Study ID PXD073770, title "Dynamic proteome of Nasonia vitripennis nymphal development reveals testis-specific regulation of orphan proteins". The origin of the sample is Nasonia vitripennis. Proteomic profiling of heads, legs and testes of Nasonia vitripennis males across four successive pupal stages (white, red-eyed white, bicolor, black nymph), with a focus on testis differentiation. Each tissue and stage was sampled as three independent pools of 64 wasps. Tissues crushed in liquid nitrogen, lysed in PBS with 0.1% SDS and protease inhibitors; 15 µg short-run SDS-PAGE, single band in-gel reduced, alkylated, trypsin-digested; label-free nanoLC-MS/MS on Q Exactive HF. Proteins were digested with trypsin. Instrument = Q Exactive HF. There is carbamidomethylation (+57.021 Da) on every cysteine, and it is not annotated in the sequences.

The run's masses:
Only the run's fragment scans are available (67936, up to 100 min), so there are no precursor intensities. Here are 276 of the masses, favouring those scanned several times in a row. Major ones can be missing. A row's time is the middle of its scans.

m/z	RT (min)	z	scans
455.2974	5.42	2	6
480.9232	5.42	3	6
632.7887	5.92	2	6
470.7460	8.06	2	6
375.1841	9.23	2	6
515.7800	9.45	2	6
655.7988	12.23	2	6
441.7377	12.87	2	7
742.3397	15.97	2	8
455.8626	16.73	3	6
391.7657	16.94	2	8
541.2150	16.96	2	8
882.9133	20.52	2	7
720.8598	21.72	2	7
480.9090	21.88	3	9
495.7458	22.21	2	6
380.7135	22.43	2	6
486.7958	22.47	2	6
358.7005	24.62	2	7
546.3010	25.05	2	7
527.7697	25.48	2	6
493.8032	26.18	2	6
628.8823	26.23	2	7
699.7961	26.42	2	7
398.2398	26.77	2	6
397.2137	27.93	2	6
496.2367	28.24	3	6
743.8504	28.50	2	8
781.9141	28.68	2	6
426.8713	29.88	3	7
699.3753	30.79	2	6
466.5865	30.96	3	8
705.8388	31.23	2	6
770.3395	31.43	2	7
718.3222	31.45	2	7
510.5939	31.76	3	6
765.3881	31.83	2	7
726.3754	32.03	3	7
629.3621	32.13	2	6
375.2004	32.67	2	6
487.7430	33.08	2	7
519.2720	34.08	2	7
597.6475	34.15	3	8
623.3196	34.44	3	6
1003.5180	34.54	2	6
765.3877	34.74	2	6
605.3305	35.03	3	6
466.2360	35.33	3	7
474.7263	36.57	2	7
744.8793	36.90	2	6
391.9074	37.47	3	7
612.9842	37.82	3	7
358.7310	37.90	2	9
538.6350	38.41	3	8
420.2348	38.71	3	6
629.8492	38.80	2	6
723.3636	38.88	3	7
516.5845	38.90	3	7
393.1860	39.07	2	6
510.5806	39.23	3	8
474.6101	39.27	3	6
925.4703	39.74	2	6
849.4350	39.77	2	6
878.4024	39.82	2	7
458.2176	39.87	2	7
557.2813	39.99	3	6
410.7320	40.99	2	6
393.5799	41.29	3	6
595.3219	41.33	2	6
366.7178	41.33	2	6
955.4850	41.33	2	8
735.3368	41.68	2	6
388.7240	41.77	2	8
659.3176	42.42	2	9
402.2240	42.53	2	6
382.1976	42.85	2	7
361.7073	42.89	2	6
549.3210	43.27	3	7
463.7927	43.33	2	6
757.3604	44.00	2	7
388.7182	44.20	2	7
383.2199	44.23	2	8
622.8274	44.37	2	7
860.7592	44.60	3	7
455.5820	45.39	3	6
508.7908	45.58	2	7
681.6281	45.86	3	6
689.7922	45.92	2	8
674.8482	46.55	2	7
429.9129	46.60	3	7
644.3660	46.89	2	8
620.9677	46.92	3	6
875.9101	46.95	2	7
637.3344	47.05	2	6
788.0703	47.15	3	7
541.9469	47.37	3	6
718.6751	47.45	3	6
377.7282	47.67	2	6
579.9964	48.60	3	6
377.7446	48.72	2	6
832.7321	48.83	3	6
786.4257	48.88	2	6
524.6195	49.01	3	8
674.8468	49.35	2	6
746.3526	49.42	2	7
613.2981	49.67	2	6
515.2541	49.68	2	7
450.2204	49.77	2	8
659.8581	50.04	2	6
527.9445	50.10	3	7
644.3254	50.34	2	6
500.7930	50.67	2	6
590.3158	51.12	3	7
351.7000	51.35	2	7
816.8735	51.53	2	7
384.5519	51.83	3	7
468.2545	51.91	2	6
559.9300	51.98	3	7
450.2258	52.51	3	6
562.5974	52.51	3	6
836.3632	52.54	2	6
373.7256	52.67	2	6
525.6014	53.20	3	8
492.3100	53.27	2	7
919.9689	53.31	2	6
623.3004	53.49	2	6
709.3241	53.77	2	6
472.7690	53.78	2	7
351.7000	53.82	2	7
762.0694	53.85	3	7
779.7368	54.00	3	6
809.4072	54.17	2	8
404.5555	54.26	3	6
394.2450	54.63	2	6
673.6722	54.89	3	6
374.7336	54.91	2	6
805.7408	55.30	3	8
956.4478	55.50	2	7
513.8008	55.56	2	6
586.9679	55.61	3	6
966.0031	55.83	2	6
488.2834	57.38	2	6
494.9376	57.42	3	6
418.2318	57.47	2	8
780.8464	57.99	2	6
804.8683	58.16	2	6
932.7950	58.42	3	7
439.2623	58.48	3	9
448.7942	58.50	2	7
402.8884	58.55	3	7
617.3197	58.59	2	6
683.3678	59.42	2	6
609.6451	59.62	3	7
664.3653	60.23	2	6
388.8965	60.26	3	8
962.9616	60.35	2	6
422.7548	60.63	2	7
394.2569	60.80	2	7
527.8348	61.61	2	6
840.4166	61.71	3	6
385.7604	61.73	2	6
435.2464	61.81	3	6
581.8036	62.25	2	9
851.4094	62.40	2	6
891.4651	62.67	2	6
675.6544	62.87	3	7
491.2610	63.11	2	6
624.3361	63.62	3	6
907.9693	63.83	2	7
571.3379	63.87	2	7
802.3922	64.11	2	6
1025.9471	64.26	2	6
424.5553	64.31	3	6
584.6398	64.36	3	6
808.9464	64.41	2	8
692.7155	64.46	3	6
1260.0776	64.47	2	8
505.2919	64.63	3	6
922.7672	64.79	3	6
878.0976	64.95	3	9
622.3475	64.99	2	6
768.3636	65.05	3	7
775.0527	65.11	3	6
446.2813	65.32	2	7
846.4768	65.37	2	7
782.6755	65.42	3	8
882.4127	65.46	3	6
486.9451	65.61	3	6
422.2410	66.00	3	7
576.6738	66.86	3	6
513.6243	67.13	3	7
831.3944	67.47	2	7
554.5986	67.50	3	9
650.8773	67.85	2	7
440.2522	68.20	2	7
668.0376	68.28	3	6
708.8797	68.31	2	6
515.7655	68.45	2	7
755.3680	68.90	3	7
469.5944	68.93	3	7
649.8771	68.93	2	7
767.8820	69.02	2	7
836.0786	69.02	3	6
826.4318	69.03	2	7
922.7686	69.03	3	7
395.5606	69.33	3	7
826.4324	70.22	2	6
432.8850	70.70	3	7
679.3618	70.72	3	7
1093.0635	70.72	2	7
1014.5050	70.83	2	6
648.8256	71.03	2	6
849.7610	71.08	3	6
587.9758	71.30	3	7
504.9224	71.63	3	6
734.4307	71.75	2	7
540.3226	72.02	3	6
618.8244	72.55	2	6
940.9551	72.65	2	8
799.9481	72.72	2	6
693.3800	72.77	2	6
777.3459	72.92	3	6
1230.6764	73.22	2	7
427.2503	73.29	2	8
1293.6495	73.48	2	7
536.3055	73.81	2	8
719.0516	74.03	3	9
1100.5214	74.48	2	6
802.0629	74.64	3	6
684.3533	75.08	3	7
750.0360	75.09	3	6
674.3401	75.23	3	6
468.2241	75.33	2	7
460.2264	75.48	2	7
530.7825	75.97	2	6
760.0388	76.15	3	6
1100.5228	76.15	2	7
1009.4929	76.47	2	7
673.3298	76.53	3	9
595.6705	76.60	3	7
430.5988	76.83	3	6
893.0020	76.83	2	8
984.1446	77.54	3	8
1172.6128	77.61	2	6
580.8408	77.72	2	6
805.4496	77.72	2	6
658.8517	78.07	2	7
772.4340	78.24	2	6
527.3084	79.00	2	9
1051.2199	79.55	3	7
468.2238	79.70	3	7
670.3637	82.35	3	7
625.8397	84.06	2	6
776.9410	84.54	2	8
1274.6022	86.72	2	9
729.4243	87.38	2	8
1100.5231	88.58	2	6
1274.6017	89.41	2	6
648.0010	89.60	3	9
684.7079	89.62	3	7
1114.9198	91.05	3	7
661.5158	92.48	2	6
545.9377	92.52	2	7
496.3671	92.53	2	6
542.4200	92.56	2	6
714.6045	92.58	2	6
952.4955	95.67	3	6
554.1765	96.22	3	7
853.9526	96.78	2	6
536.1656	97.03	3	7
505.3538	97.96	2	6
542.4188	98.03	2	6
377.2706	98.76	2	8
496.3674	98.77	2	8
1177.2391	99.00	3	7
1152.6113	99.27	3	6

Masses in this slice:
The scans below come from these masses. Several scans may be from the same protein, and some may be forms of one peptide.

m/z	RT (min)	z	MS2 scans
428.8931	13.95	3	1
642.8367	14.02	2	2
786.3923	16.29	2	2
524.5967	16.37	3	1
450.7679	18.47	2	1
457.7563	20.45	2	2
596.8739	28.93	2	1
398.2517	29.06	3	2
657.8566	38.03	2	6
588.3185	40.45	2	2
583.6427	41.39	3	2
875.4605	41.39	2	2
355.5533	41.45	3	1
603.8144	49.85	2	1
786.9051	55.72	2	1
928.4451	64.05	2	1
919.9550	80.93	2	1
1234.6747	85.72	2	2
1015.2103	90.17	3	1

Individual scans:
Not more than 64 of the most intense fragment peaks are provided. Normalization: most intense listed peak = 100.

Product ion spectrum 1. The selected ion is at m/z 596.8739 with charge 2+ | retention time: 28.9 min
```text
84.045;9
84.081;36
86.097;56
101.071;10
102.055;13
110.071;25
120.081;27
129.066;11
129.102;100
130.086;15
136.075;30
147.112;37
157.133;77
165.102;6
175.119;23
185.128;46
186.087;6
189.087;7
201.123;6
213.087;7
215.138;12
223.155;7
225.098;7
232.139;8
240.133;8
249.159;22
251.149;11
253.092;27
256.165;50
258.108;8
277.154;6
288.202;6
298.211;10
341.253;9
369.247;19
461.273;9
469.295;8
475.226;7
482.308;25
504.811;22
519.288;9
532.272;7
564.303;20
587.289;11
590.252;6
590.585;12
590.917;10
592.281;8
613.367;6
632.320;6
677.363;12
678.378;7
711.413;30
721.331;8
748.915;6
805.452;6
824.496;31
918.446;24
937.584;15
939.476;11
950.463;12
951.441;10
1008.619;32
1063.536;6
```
Best hit: AIALIIHEGKK 0.99
Source protein: Vinculin (A0A7M7QLC9)
Peak identities:
84.045: imm. E-H2O
84.081: imm. K-NH3
86.097: imm. L/I
102.055: imm. E
110.071: imm. H
129.102: y1-H2O+
130.086: y1-NH3+
147.112: y1+
157.133: a2+
185.128: b2+
223.155: internal-IH-CO
251.149: internal-IH
256.165: b3+
298.211: internal-IAL
341.253: a4+
369.247: b4+
461.273: y4+
469.295: y8++
504.811: y9++
711.413: y6+
824.496: y7+
937.584: y8+
1008.619: y9+
Further peaks fit a co-eluting peptide: GAEEKLEM[Oxidation]IR, 2+, precursor 596.31. Ions: b2+ 129.066, y1+ 175.119, b3+ 258.108, y2+ 288.202, y5+ 677.363, y6+ 805.452, y8+ 1063.536

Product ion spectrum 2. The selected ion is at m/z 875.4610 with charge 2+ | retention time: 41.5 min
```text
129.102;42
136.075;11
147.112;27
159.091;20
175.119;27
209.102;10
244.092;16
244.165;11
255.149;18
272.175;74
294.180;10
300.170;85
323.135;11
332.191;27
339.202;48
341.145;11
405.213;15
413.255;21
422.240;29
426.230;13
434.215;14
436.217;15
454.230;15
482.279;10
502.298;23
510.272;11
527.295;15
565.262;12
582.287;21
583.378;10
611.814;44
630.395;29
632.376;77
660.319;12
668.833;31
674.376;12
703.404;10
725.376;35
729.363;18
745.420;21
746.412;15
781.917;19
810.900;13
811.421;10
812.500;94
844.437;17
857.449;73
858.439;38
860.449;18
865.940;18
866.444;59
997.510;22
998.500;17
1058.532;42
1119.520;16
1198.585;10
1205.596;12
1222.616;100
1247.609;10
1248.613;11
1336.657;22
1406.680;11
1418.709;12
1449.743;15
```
Best hit: WLLNPQHDDKGLGQK with an M+1 precursor 0.99
Source protein: Vinculin (A0A7M7QLC9)
Peak identities:
129.102: y1-H2O+
147.112: y1+
159.091: imm. W
272.175: a2+
300.170: b2+
332.191: y3+
413.255: b3+
502.298: y5+
510.272: b4-NH3+
527.295: b4+
611.814: y11++
630.395: y6+
660.319: y12-NH3++
668.833: y12++
725.376: y13++
729.363: b13-NH3++
745.420: y7+
781.917: y14++
860.449: y8+
866.444: precursor-NH3++
997.510: y9+
1119.520: b9+
1205.596: y11-NH3+
1222.616: y11+
1247.609: b10+
1248.613: b10+ isotope
1336.657: y12+
1449.743: y13+

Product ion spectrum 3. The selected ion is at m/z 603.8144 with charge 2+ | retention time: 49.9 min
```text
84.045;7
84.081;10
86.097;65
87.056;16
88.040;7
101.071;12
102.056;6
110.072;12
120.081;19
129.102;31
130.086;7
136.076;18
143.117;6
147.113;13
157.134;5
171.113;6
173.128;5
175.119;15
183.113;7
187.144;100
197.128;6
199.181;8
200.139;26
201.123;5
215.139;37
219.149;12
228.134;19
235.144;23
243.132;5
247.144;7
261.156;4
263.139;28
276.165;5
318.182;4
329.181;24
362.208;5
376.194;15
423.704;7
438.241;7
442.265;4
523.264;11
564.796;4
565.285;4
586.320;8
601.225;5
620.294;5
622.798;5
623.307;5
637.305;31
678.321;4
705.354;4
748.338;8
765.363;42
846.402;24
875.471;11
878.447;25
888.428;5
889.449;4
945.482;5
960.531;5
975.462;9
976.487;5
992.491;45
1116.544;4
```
Best hit: TLNLQNFSNR 0.99
Source protein: Vinculin (A0A7M7QLC9)
Peak identities:
84.045: imm. Q-NH3
86.097: imm. L/I
87.056: imm. N
101.071: imm. Q
120.081: imm. F
175.119: y1+
187.144: a2+
197.128: b2-H2O+
200.139: internal-LN-CO
215.139: b2+
228.134: internal-LN
329.181: b3+
376.194: y3+
442.265: b4+
523.264: y4+
637.305: y5+
748.338: y6-NH3+
765.363: y6+
878.447: y7+
975.462: y8-NH3+
992.491: y8+

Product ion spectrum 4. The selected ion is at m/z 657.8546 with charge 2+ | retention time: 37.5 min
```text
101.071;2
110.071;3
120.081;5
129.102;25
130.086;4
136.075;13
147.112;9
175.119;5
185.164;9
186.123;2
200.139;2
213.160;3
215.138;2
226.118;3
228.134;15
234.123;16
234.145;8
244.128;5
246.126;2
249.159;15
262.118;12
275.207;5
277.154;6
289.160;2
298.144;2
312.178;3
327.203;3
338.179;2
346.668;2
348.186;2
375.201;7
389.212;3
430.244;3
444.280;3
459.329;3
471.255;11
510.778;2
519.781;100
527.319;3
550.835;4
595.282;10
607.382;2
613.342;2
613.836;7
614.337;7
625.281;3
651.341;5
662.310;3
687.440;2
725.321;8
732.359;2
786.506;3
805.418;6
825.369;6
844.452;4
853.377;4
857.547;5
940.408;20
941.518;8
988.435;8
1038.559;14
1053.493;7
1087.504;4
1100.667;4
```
Best hit: YLPPSQANPISK 0.99
Source protein: Vinculin (A0A7M7QLC9)
Peak identities:
101.071: imm. Q
129.102: y1-H2O+
130.086: y1-NH3+
136.075: imm. Y
147.112: y1+
234.145: y2+
249.159: a2+
277.154: b2+
444.280: y4+
471.255: b4+
510.778: y10-H2O++
519.781: y10++
595.282: internal-PPSQAN
844.452: y8+
1038.559: y10+
Further peaks fit a co-eluting peptide: VIDKAVIDAIKK, 2+, precursor 656.91. Ions: b2+ 213.160, y2+ 275.207, y4+ 459.329, b5+ 527.319, y6+ 687.440, y7+ 786.506, y8+ 857.547, y10+ 1100.667

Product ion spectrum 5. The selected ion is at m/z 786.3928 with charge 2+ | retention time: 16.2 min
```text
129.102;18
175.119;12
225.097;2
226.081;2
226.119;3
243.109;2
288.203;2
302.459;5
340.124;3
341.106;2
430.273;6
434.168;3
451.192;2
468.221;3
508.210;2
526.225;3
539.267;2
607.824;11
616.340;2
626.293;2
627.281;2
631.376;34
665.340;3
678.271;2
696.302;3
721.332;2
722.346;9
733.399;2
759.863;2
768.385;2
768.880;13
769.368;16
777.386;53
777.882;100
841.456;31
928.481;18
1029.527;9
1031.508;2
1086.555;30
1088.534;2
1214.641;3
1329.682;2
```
Best hit: QNDKGTSPQGEALAR 0.99
Source protein: Vinculin (A0A7M7QLC9)
Peak identities:
175.119: y1+
225.097: b2-H2O+
226.081: b2-NH3+
226.119: internal-PQ
243.109: b2+
340.124: b3-H2O+
341.106: b3-NH3+
430.273: y4+
468.221: b4-H2O+
526.225: b5-NH3+
607.824: y12++
616.340: y6+
626.293: b6-H2O+
627.281: b6-NH3+
665.340: y13++
777.386: precursor-H2O++
777.882: precursor-NH3++
841.456: y8+
928.481: y9+
1029.527: y10+
1086.555: y11+
1214.641: y12+
1329.682: y13+

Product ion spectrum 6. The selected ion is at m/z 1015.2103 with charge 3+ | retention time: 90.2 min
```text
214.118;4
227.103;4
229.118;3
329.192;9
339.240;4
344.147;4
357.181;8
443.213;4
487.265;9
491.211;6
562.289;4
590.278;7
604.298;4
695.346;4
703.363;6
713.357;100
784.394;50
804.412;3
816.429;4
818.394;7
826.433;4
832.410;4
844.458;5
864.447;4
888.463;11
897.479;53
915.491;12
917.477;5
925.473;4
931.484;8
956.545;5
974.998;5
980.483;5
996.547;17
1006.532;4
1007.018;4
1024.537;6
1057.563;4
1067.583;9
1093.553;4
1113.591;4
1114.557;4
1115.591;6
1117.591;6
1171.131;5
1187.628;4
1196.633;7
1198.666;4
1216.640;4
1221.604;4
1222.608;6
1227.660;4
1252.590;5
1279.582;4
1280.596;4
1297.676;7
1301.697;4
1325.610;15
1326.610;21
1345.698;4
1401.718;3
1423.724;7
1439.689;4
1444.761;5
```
Best hit: VVEDFIDITTPLKQFTEAVLAPEGTPGR 0.90
Source protein: Vinculin (A0A7M7QLC9)
Peak identities:
227.103: internal-PE
229.118: internal-VE
329.192: y3+
339.240: internal-PLK
344.147: internal-VED
357.181: y7++
443.213: b4+
487.265: y5+
491.211: internal-VEDF
562.289: a5+
590.278: b5+
695.346: y7-H2O+
703.363: b6+
713.357: y7+
784.394: y8+
818.394: b7+
897.479: y9+
915.491: b16-H2O++
931.484: b8+
980.483: b17-NH3++
996.547: y10+
1006.532: y19++
1024.537: b18++
1067.583: y11+
1113.591: y21++
1171.131: y22++
1196.633: y12+
1227.660: y23++
1297.676: y13+
1444.761: y14+

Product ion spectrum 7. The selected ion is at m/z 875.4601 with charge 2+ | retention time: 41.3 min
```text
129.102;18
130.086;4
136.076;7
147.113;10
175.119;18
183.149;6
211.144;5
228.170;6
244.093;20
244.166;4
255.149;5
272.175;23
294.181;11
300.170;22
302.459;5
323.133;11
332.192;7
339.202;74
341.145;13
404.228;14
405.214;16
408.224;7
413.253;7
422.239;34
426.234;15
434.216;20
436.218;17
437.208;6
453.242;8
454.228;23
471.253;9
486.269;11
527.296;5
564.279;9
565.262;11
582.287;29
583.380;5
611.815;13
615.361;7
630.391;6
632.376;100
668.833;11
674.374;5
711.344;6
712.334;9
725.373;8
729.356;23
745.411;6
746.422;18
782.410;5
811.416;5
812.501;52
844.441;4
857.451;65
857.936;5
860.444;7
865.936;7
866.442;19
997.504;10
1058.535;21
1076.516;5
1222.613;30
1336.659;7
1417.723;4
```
Best hit: WLLNPQHDDKGLGQK with an M+1 precursor 0.99
Source protein: Vinculin (A0A7M7QLC9)
Peak identities:
129.102: y1-H2O+
130.086: y1-NH3+
147.113: y1+
272.175: a2+
300.170: b2+
332.192: y3+
413.253: b3+
453.242: internal-LNPQ
527.296: b4+
611.815: y11++
630.391: y6+
668.833: y12++
725.373: y13++
729.356: b13-NH3++
745.411: y7+
860.444: y8+
866.442: precursor-NH3++
997.504: y9+
1222.613: y11+
1336.659: y12+
1417.723: b12+

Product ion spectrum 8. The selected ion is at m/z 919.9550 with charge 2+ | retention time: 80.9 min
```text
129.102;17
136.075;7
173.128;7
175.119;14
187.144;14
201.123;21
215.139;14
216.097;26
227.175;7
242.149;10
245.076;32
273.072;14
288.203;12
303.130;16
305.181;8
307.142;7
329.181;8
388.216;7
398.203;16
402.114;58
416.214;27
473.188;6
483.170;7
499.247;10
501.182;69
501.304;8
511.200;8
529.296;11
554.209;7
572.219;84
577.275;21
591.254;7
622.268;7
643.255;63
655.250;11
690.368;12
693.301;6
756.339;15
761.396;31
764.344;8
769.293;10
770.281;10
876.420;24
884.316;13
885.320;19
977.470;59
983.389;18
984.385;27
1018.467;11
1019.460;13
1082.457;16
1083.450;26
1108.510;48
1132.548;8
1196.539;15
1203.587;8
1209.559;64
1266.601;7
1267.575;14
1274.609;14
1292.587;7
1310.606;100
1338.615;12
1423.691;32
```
Best hit: LSSQLTTMTDALCELR 0.99
Source protein: Vinculin (A0A7M7QLC9)
Peak identities:
173.128: a2+
175.119: y1+
201.123: b2+
288.203: y2+
303.130: internal-SSQ
329.181: internal-SQL
388.216: a4+
398.203: b4-H2O+
416.214: b4+
501.304: a5+
529.296: b5+
577.275: y4+
761.396: y6+
876.420: y7+
977.470: y8+
1108.510: y9+
1209.559: y10+
1292.587: y11-H2O+
1310.606: y11+
1423.691: y12+

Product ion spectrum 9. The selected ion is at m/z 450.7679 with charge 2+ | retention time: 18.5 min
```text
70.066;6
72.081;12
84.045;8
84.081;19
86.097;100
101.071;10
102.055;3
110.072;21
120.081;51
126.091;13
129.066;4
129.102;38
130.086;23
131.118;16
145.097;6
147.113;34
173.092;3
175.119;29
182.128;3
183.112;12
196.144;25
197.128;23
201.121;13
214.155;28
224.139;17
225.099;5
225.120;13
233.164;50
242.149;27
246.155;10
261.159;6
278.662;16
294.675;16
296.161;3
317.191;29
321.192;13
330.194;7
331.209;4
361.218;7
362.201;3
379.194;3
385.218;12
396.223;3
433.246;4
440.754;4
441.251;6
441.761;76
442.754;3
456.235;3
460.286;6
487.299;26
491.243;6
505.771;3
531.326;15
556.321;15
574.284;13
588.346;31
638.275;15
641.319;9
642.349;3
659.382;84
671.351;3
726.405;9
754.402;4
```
Best hit: IQQAVVSR 0.98
Source protein: Vinculin (A0A7M7QLC9)
Peak identities:
72.081: imm. V
84.045: imm. Q-NH3
86.097: imm. L/I
101.071: imm. Q
175.119: y1+
214.155: a2+
224.139: b2-H2O+
225.120: b2-NH3+
242.149: b2+
321.192: y6-H2O++
330.194: y6++
361.218: y3+
385.218: y7-H2O++
441.251: b4+
441.761: precursor-H2O++
460.286: y4+
531.326: y5+
642.349: y6-NH3+
659.382: y6+
726.405: b7+

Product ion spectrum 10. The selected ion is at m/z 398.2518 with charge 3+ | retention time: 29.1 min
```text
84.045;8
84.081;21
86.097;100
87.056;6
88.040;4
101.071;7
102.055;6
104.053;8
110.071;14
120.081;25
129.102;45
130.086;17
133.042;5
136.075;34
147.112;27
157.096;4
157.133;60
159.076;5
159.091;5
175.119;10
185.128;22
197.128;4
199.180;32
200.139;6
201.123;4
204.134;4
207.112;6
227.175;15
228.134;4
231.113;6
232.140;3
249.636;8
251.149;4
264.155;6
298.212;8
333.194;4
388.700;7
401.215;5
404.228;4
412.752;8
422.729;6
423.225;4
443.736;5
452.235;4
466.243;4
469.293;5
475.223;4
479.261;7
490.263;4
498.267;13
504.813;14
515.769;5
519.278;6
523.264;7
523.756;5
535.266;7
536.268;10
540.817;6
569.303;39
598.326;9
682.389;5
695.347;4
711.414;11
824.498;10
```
Same neutral mass as scan 1, at another charge and at about the same time. Shared peaks include scan 1's b2+, y1+, y6+, y7+, y8++ and y9++.
Best hit: AIALIIHEGKK 0.99
Source protein: Vinculin (A0A7M7QLC9)
Peak identities:
84.045: imm. E-H2O
84.081: imm. K-NH3
86.097: imm. L/I
102.055: imm. E
110.071: imm. H
129.102: y1-H2O+
130.086: y1-NH3+
147.112: y1+
157.133: a2+
185.128: b2+
298.212: internal-IAL
412.752: y7++
469.293: y8++
504.813: y9++
598.326: y5+
711.414: y6+
824.498: y7+

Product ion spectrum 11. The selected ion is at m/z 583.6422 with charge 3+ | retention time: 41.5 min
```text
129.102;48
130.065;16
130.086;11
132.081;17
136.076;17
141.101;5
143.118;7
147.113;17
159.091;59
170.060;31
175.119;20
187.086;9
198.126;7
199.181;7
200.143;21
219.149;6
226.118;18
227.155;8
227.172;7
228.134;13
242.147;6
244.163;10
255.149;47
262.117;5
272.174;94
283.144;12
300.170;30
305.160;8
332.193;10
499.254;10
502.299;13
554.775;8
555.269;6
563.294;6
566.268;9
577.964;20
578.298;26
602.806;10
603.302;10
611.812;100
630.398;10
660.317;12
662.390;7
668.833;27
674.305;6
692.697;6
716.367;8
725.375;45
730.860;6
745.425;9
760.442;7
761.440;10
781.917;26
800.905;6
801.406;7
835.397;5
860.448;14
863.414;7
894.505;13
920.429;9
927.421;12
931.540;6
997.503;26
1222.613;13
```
Best hit: WLLNPQHDDKGLGQK 0.99
Source protein: Vinculin (A0A7M7QLC9)
Peak identities:
129.102: y1-H2O+
130.086: y1-NH3+
147.113: y1+
159.091: imm. W
198.126: internal-PQ-CO
226.118: internal-PQ
228.134: internal-LN
272.174: a2+
300.170: b2+
332.193: y3+
499.254: y9++
502.299: y5+
554.775: y10-NH3++
577.964: precursor-NH3+++
578.298: precursor-NH3+++ isotope
602.806: y11-H2O++
603.302: y11-NH3++
611.812: y11++
630.398: y6+
660.317: y12-NH3++
668.833: y12++
716.367: y13-H2O++
725.375: y13++
745.425: y7+
781.917: y14++
860.448: y8+
997.503: y9+
1222.613: y11+

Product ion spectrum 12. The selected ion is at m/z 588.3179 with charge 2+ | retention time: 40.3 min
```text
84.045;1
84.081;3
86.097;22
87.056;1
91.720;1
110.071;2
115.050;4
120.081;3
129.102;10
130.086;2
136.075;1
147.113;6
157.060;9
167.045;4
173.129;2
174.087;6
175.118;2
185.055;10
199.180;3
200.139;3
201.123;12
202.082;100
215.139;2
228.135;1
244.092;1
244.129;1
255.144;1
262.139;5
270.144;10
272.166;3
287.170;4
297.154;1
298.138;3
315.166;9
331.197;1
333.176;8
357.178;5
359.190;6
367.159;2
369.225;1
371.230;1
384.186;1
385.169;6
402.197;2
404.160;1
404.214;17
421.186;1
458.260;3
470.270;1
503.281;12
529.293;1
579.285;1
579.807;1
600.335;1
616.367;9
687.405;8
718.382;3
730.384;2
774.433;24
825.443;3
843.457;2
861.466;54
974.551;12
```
Best hit: SNISSAIVAADK 0.99
Source protein: Vinculin (A0A7M7QLC9)
Peak identities:
84.081: imm. K-NH3
86.097: imm. L/I
87.056: imm. N
129.102: y1-H2O+
130.086: y1-NH3+
147.113: y1+
173.129: internal-IS-CO
174.087: a2+
185.055: b2-NH3+
200.139: internal-NI-CO
201.123: internal-IS
202.082: b2+
228.135: internal-NI
244.129: y2-H2O+
262.139: y2+
287.170: a3+
297.154: b3-H2O+
298.138: b3-NH3+
315.166: b3+
333.176: y3+
357.178: internal-VAAD
359.190: internal-ISSA
371.230: internal-SAIV
384.186: b4-H2O+
385.169: b4-NH3+
402.197: b4+
404.214: y4+
503.281: y5+
579.807: precursor-NH3++
616.367: y6+
687.405: y7+
774.433: y8+
825.443: b9-H2O+
843.457: b9+
861.466: y9+
974.551: y10+

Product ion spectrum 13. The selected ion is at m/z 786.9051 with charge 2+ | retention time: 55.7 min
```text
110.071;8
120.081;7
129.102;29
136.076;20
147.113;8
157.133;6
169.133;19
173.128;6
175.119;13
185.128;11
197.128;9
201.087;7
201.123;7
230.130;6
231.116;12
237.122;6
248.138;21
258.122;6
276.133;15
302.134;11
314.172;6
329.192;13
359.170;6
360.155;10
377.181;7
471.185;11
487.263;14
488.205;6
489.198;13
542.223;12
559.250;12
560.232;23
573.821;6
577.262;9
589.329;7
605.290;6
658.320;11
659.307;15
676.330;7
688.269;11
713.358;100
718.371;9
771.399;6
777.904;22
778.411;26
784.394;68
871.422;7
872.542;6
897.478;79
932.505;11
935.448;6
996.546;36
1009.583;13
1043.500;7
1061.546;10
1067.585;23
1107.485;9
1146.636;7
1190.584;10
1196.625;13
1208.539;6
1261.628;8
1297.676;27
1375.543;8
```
Compared with scan 6, the neutral mass is about 1470.81 Da lighter. Shared peaks include that scan's y5+, y7+, y8+, y9+, y10+, y11+, y12+ and y13+.
Best hit: QFTEAVLAPEGTPGR 0.99
Source protein: Vinculin (A0A7M7QLC9)
Peak identities:
120.081: imm. F
175.119: y1+
201.087: internal-EA
248.138: a2+
258.122: b2-H2O+
276.133: b2+
302.134: internal-TEA
329.192: y3+
359.170: b3-H2O+
360.155: b3-NH3+
377.181: b3+
487.263: y5+
489.198: b4-NH3+
559.250: b5-H2O+
560.232: b5-NH3+
577.262: b5+
658.320: b6-H2O+
659.307: b6-NH3+
676.330: b6+
713.358: y7+
771.399: b7-H2O+
777.904: precursor-H2O++
778.411: precursor-H2O++ isotope
784.394: y8+
897.478: y9+
996.546: y10+
1067.585: y11+
1196.625: y12+
1297.676: y13+
Further peaks fit a co-eluting peptide: LAEAEETIESLNQK, 2+, precursor 787.90. Ions: y1+ 147.113, b2+ 185.128, b3+ 314.172, y5+ 589.329, y6+ 718.371, y8+ 932.505, y9+ 1061.546, y10+ 1190.584, y11+ 1261.628

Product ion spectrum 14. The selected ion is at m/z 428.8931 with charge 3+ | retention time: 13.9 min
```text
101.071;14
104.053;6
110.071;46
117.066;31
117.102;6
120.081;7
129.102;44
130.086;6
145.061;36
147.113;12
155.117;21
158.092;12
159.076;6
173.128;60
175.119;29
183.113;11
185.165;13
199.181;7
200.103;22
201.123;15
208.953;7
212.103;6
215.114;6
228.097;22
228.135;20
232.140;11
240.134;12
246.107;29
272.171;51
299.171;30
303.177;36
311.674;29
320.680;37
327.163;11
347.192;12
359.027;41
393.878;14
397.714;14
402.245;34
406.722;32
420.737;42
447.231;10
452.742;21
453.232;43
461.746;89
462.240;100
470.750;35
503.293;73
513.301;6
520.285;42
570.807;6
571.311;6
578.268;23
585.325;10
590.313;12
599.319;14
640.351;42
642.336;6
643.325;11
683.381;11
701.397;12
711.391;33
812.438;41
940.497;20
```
Best hit: SGTVQTAHTVAGR 0.99
Source protein: Vinculin (A0A7M7QLC9)
Peak identities:
101.071: imm. Q
110.071: imm. H
117.066: a2+
145.061: b2+
158.092: y1-NH3+
159.076: internal-GT
173.128: internal-TV-CO
175.119: y1+
183.113: internal-TV-H2O
201.123: internal-TV
215.114: y2-NH3+
228.097: b3-H2O+
228.135: internal-VQ
232.140: y2+
246.107: b3+
303.177: y3+
311.674: y6-H2O++
320.680: y6++
327.163: b4-H2O+
347.192: y7-H2O++
397.714: y8-H2O++
402.245: y4+
406.722: y8++
461.746: y9-H2O++
462.240: y9-NH3++
470.750: y9++
503.293: y5+
520.285: y10++
570.807: y11++
571.311: y11++ isotope
590.313: y12-H2O++
599.319: y12++
640.351: y6+
711.391: y7+
812.438: y8+
940.497: y9+

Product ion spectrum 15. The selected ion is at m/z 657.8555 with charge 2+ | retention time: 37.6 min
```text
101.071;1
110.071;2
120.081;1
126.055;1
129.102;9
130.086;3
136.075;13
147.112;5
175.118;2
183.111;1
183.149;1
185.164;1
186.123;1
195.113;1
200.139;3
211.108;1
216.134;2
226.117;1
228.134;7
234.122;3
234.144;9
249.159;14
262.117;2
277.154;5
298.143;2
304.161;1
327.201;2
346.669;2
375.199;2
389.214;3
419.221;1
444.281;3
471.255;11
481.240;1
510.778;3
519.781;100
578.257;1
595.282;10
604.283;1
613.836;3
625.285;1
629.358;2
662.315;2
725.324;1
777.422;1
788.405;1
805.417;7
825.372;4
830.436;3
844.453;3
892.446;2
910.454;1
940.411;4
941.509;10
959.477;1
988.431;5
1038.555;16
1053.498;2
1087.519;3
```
Same precursor as scan 4 and at about the same time. Shared peaks include scan 4's b2+, b4+, y1+, y2+, y4+, y8+, y10+ and y10++.
Best hit: YLPPSQANPISK 0.99
Source protein: Vinculin (A0A7M7QLC9)
Peak identities:
101.071: imm. Q
129.102: y1-H2O+
130.086: y1-NH3+
136.075: imm. Y
147.112: y1+
195.113: internal-PP
216.134: y2-H2O+
234.144: y2+
249.159: a2+
277.154: b2+
444.281: y4+
471.255: b4+
481.240: internal-PPSQA
510.778: y10-H2O++
519.781: y10++
595.282: internal-PPSQAN
629.358: y6+
844.453: y8+
941.509: y9+
1038.555: y10+
Further peaks fit a co-eluting peptide: NFISQGSYENR, 2+, precursor 657.81. Ions: y1+ 175.118, b2+ 262.117, b3+ 375.199, y6+ 725.324, y8+ 940.411, y9+ 1053.498

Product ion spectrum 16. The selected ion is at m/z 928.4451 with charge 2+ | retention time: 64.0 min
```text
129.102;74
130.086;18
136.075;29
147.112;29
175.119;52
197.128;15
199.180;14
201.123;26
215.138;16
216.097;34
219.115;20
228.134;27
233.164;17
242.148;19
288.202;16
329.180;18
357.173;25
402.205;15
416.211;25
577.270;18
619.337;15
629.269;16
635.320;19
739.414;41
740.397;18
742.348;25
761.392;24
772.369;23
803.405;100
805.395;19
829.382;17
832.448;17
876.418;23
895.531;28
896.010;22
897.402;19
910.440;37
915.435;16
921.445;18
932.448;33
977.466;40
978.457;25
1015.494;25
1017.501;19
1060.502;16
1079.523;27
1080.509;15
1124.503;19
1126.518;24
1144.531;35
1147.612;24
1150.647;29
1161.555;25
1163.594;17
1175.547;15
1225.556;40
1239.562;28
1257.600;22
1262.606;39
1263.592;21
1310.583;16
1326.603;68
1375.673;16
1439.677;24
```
Best hit: LSSQLTTM[Oxidation]TDALCELR with an M+1 precursor 0.95
Source protein: Vinculin (A0A7M7QLC9)
Peak identities:
175.119: y1+
201.123: b2+
288.202: y2+
329.180: internal-SQL
416.211: b4+
577.270: y4+
761.392: y6+
876.418: y7+
977.466: y8+
1060.502: y9-CH4SO+
1124.503: y9+
1161.555: y10-CH4SO+
1225.556: y10+
1262.606: y11-CH4SO+
1326.603: y11+
1375.673: y12-CH4SO+
1439.677: y12+

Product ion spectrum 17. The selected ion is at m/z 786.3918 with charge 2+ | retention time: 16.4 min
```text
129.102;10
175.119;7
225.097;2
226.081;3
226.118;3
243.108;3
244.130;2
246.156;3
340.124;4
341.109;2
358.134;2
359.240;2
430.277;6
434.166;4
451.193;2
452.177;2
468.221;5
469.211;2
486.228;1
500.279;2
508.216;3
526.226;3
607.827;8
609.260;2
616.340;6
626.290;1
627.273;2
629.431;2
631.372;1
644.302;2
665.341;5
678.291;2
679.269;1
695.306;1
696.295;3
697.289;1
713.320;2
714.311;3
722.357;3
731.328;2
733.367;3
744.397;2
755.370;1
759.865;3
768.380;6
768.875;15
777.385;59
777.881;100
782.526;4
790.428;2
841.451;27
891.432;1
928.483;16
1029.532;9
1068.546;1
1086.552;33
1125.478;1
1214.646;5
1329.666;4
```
The same precursor as scan 5 and at about the same time. Recurring here: that scan's y8+, y9+, y10+, y11+, y12+, y12++, y13+ and y13++.
Best hit: QNDKGTSPQGEALAR 0.99
Source protein: Vinculin (A0A7M7QLC9)
Peak identities:
175.119: y1+
225.097: b2-H2O+
226.081: b2-NH3+
226.118: internal-PQ
243.108: b2+
244.130: internal-DK
246.156: y2+
340.124: b3-H2O+
341.109: b3-NH3+
358.134: b3+
359.240: y3+
430.277: y4+
468.221: b4-H2O+
486.228: b4+
526.226: b5-NH3+
607.827: y12++
616.340: y6+
626.290: b6-H2O+
627.273: b6-NH3+
644.302: b6+
665.341: y13++
713.320: b7-H2O+
714.311: b7-NH3+
722.357: y14++
731.328: b7+
744.397: y7+
777.385: precursor-H2O++
777.881: precursor-NH3++
841.451: y8+
928.483: y9+
1029.532: y10+
1068.546: y11-H2O+
1086.552: y11+
1125.478: b11-NH3+
1214.646: y12+
1329.666: y13+

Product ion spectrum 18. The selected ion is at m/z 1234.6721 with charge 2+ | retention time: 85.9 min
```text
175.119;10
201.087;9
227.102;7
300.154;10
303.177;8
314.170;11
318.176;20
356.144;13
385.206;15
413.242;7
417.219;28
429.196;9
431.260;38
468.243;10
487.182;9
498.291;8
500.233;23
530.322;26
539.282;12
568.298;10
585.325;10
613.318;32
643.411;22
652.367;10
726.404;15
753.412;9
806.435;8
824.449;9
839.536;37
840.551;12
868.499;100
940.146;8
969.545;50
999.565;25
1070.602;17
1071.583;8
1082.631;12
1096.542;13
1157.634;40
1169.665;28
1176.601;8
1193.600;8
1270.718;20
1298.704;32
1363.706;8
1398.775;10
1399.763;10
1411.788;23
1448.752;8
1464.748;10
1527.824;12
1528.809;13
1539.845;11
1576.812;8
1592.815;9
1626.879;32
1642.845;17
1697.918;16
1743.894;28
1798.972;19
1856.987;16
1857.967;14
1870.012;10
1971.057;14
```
Best hit: LAEALTATASQLESLTPQLINAGR 0.99
Source protein: Vinculin (A0A7M7QLC9)
Peak identities:
175.119: y1+
201.087: internal-AE
303.177: y3+
314.170: b3+
385.206: b4+
417.219: y4+
498.291: b5+
652.367: b7-H2O+
753.412: b8-H2O+
824.449: b9-H2O+
868.499: y8+
969.545: y9+
1082.631: y10+
1169.665: y11+
1298.704: y12+
1411.788: y13+
1539.845: y14+
1626.879: y15+
1798.972: y17+
1870.012: y18+
1971.057: y19+

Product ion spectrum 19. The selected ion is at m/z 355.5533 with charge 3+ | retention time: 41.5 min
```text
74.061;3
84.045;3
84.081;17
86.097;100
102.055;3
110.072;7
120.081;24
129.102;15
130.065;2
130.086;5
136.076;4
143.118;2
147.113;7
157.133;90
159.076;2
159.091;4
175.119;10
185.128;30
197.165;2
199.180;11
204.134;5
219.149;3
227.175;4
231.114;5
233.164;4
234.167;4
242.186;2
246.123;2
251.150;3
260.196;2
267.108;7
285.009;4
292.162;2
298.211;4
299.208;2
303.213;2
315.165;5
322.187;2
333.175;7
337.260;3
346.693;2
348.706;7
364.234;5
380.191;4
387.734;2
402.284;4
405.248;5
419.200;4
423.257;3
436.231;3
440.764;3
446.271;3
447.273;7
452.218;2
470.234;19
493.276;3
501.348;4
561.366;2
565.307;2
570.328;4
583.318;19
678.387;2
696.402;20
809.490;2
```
Against scan 1, this peptide measures about 128.10 Da lighter. Shared peaks include that scan's b2+ and y1+. Moved by the same mass, divided by the ion's charge: that scan's y4+ to 333.175 (y3+ here), y6+ to 583.318 (y5+ here), y7+ to 696.402 (y6+ here), y8+ to 809.490 (y7+ here), y8++ to 405.248 (y7++ here).
Best hit: AIALIIHEGK 0.99
Source protein: Vinculin (A0A7M7QLC9)
Peak identities:
74.061: y1++
84.045: imm. E-H2O
84.081: imm. K-NH3
86.097: imm. L/I
102.055: imm. E
110.072: imm. H
129.102: y1-H2O+
130.086: y1-NH3+
147.113: y1+
157.133: a2+
185.128: b2+
199.180: internal-LI-CO
204.134: y2+
227.175: internal-LI
251.150: internal-IH
267.108: internal-HE
292.162: y5++
298.211: internal-IAL
315.165: y3-H2O+
333.175: y3+
348.706: y6++
364.234: internal-IIH
380.191: internal-IHE
405.248: y7++
440.764: y8++
452.218: y4-H2O+
470.234: y4+
493.276: internal-IIHE
565.307: y5-H2O+
583.318: y5+
678.387: y6-H2O+
696.402: y6+
809.490: y7+

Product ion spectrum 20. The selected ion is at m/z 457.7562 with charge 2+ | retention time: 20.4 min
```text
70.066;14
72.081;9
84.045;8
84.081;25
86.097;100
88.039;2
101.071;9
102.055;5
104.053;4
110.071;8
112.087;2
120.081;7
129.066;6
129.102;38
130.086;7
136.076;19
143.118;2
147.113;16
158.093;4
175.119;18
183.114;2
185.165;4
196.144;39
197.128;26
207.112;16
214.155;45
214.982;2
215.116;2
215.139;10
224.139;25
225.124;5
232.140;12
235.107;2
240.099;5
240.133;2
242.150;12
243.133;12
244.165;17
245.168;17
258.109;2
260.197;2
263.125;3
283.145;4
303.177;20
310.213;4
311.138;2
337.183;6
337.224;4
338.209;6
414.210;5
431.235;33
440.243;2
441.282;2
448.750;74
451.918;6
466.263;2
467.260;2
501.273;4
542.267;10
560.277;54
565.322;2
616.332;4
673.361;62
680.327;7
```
Best hit: QIIEQAGR 0.99
Source protein: Vinculin (A0A7M7QLC9)
Peak identities:
84.045: imm. E-H2O
86.097: imm. L/I
101.071: a1+
102.055: imm. E
112.087: imm. R-NH3
129.066: internal-AG
158.093: y1-NH3+
175.119: y1+
214.155: a2+
215.116: y2-NH3+
215.139: internal-IE-CO
224.139: b2-H2O+
225.124: b2-NH3+
232.140: y2+
240.099: internal-EQ-H2O
242.150: b2+
243.133: internal-IE
258.109: internal-EQ
303.177: y3+
337.183: y6++
337.224: b3-H2O+
338.209: b3-NH3+
414.210: y4-NH3+
431.235: y4+
448.750: precursor-H2O++
466.263: b4-H2O+
542.267: y5-H2O+
560.277: y5+
673.361: y6+

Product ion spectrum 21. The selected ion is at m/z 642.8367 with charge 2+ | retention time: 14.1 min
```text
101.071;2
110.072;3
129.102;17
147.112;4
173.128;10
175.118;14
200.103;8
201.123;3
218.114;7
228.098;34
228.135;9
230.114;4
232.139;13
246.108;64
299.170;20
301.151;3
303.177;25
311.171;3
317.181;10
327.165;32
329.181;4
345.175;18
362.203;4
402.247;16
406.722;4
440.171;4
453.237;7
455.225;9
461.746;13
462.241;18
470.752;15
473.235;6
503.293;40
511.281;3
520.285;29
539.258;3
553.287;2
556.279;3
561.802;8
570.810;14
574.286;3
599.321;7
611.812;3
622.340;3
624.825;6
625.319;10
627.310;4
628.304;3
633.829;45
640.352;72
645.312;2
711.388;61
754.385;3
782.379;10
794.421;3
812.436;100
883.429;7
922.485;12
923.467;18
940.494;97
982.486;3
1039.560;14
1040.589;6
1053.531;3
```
Same neutral mass as scan 14, at another charge and at about the same time. Shared peaks include scan 14's y7+, y8+, y8++, y9+, y9++, y10++, y11++ and y12++.
Best hit: SGTVQTAHTVAGR 0.99
Source protein: Vinculin (A0A7M7QLC9)
Peak identities:
101.071: imm. Q
110.072: imm. H
173.128: internal-TV-CO
175.118: y1+
201.123: internal-TV
218.114: a3+
228.098: b3-H2O+
228.135: internal-VQ
230.114: internal-QT
232.139: y2+
246.108: b3+
301.151: internal-QTA
303.177: y3+
311.171: internal-TVQ-H2O
317.181: a4+
327.165: b4-H2O+
329.181: internal-TVQ
345.175: b4+
402.247: y4+
406.722: y8++
455.225: b5-H2O+
461.746: y9-H2O++
462.241: y9-NH3++
470.752: y9++
473.235: b5+
503.293: y5+
511.281: y10-H2O++
520.285: y10++
561.802: y11-H2O++
570.810: y11++
574.286: b6+
599.321: y12++
622.340: y6-H2O+
627.310: b7-H2O+
633.829: precursor-H2O++
640.352: y6+
711.388: y7+
754.385: a8+
782.379: b8+
794.421: y8-H2O+
812.436: y8+
883.429: b9+
922.485: y9-H2O+
923.467: y9-NH3+
940.494: y9+
982.486: b10+
1039.560: y10+
1053.531: b11+

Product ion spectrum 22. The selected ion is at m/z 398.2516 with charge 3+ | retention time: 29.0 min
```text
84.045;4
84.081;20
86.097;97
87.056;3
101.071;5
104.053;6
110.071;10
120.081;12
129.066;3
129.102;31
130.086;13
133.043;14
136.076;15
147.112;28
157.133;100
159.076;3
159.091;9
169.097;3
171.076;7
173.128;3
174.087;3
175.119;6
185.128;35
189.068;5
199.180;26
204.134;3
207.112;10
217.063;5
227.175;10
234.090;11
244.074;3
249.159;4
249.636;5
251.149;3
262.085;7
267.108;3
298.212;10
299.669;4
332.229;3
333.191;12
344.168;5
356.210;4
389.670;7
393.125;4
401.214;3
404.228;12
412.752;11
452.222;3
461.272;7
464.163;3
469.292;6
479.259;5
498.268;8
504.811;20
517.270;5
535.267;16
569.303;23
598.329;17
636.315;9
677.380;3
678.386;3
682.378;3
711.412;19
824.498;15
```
Same neutral mass as scan 1, in a different charge state and at about the same time. The peaks in common include scan 1's b2+, y1+, y4+, y6+, y7+, y8++ and y9++.
Best hit: AIALIIHEGKK 0.99
Source protein: Vinculin (A0A7M7QLC9)
Peak identities:
84.045: imm. E-H2O
84.081: imm. K-NH3
86.097: imm. L/I
110.071: imm. H
129.102: y1-H2O+
130.086: y1-NH3+
147.112: y1+
157.133: a2+
185.128: b2+
199.180: internal-LI-CO
227.175: internal-LI
251.149: internal-IH
267.108: internal-HE
298.212: internal-IAL
299.669: y5++
332.229: y3+
356.210: y6++
412.752: y7++
452.222: internal-HEGK
461.272: y4+
469.292: y8++
504.811: y9++
598.329: y5+
711.412: y6+
824.498: y7+

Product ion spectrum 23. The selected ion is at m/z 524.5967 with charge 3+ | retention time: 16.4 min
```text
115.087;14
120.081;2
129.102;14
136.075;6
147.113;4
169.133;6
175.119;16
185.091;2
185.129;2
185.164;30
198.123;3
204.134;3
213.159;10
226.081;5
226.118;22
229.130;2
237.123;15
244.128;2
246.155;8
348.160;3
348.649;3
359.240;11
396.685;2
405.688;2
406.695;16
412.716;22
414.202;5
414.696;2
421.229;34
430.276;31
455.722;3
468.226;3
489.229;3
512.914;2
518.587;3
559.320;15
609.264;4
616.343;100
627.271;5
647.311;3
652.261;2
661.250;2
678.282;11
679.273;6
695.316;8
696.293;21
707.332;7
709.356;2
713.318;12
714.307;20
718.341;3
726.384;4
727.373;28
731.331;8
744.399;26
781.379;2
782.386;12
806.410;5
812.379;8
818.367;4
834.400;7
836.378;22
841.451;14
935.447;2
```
The same neutral mass as scan 17, at another charge and at about the same time. The peaks in common include scan 17's b7+, y1+, y2+, y3+, y4+, y6+, y7+ and y8+.
Best hit: QNDKGTSPQGEALAR 0.99
Source protein: Vinculin (A0A7M7QLC9)
Peak identities:
175.119: y1+
185.091: internal-SP
185.129: internal-AL
198.123: internal-PQ-CO
226.081: b2-NH3+
226.118: internal-PQ
229.130: y2-NH3+
244.128: internal-DK
246.155: y2+
359.240: y3+
405.688: b8-H2O++
412.716: y8-NH3++
414.696: b8++
421.229: y8++
430.276: y4+
559.320: y5+
616.343: y6+
627.271: b6-NH3+
713.318: b7-H2O+
714.307: b7-NH3+
726.384: y7-H2O+
727.373: y7-NH3+
731.331: b7+
744.399: y7+
841.451: y8+

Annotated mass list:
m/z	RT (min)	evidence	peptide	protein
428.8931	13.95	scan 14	SGTVQTAHTVAGR	Vinculin (A0A7M7QLC9)
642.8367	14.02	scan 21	SGTVQTAHTVAGR	Vinculin (A0A7M7QLC9)
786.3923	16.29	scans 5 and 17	QNDKGTSPQGEALAR	Vinculin (A0A7M7QLC9)
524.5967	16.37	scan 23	QNDKGTSPQGEALAR	Vinculin (A0A7M7QLC9)
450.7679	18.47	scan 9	IQQAVVSR	Vinculin (A0A7M7QLC9)
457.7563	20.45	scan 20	QIIEQAGR	Vinculin (A0A7M7QLC9)
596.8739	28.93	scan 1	AIALIIHEGKK	Vinculin (A0A7M7QLC9)
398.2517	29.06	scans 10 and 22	AIALIIHEGKK	Vinculin (A0A7M7QLC9)
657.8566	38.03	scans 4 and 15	YLPPSQANPISK	Vinculin (A0A7M7QLC9)
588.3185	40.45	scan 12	SNISSAIVAADK	Vinculin (A0A7M7QLC9)
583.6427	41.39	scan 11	WLLNPQHDDKGLGQK	Vinculin (A0A7M7QLC9)
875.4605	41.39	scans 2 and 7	WLLNPQHDDKGLGQK with an M+1 precursor	Vinculin (A0A7M7QLC9)
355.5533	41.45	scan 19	AIALIIHEGK	Vinculin (A0A7M7QLC9)
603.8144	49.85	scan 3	TLNLQNFSNR	Vinculin (A0A7M7QLC9)
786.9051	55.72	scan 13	QFTEAVLAPEGTPGR	Vinculin (A0A7M7QLC9)
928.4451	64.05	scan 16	LSSQLTTM[Oxidation]TDALCELR with an M+1 precursor	Vinculin (A0A7M7QLC9)
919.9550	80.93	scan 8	LSSQLTTMTDALCELR	Vinculin (A0A7M7QLC9)
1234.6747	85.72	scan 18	LAEALTATASQLESLTPQLINAGR	Vinculin (A0A7M7QLC9)
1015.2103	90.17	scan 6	VVEDFIDITTPLKQFTEAVLAPEGTPGR	Vinculin (A0A7M7QLC9)

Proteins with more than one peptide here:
- Scans 1, 2, 3, 4, 5, 6, 7, 8, 9, 10, 11, 12, 13, 14, 15, 16, 17, 18, 19, 20, 21, 22 and 23: 14 peptides of Vinculin (A0A7M7QLC9). These scans cover residues 300-307, 312-354, 365-389, 396-421, 480-515, 523-532 and 551-574 of its 988 residues.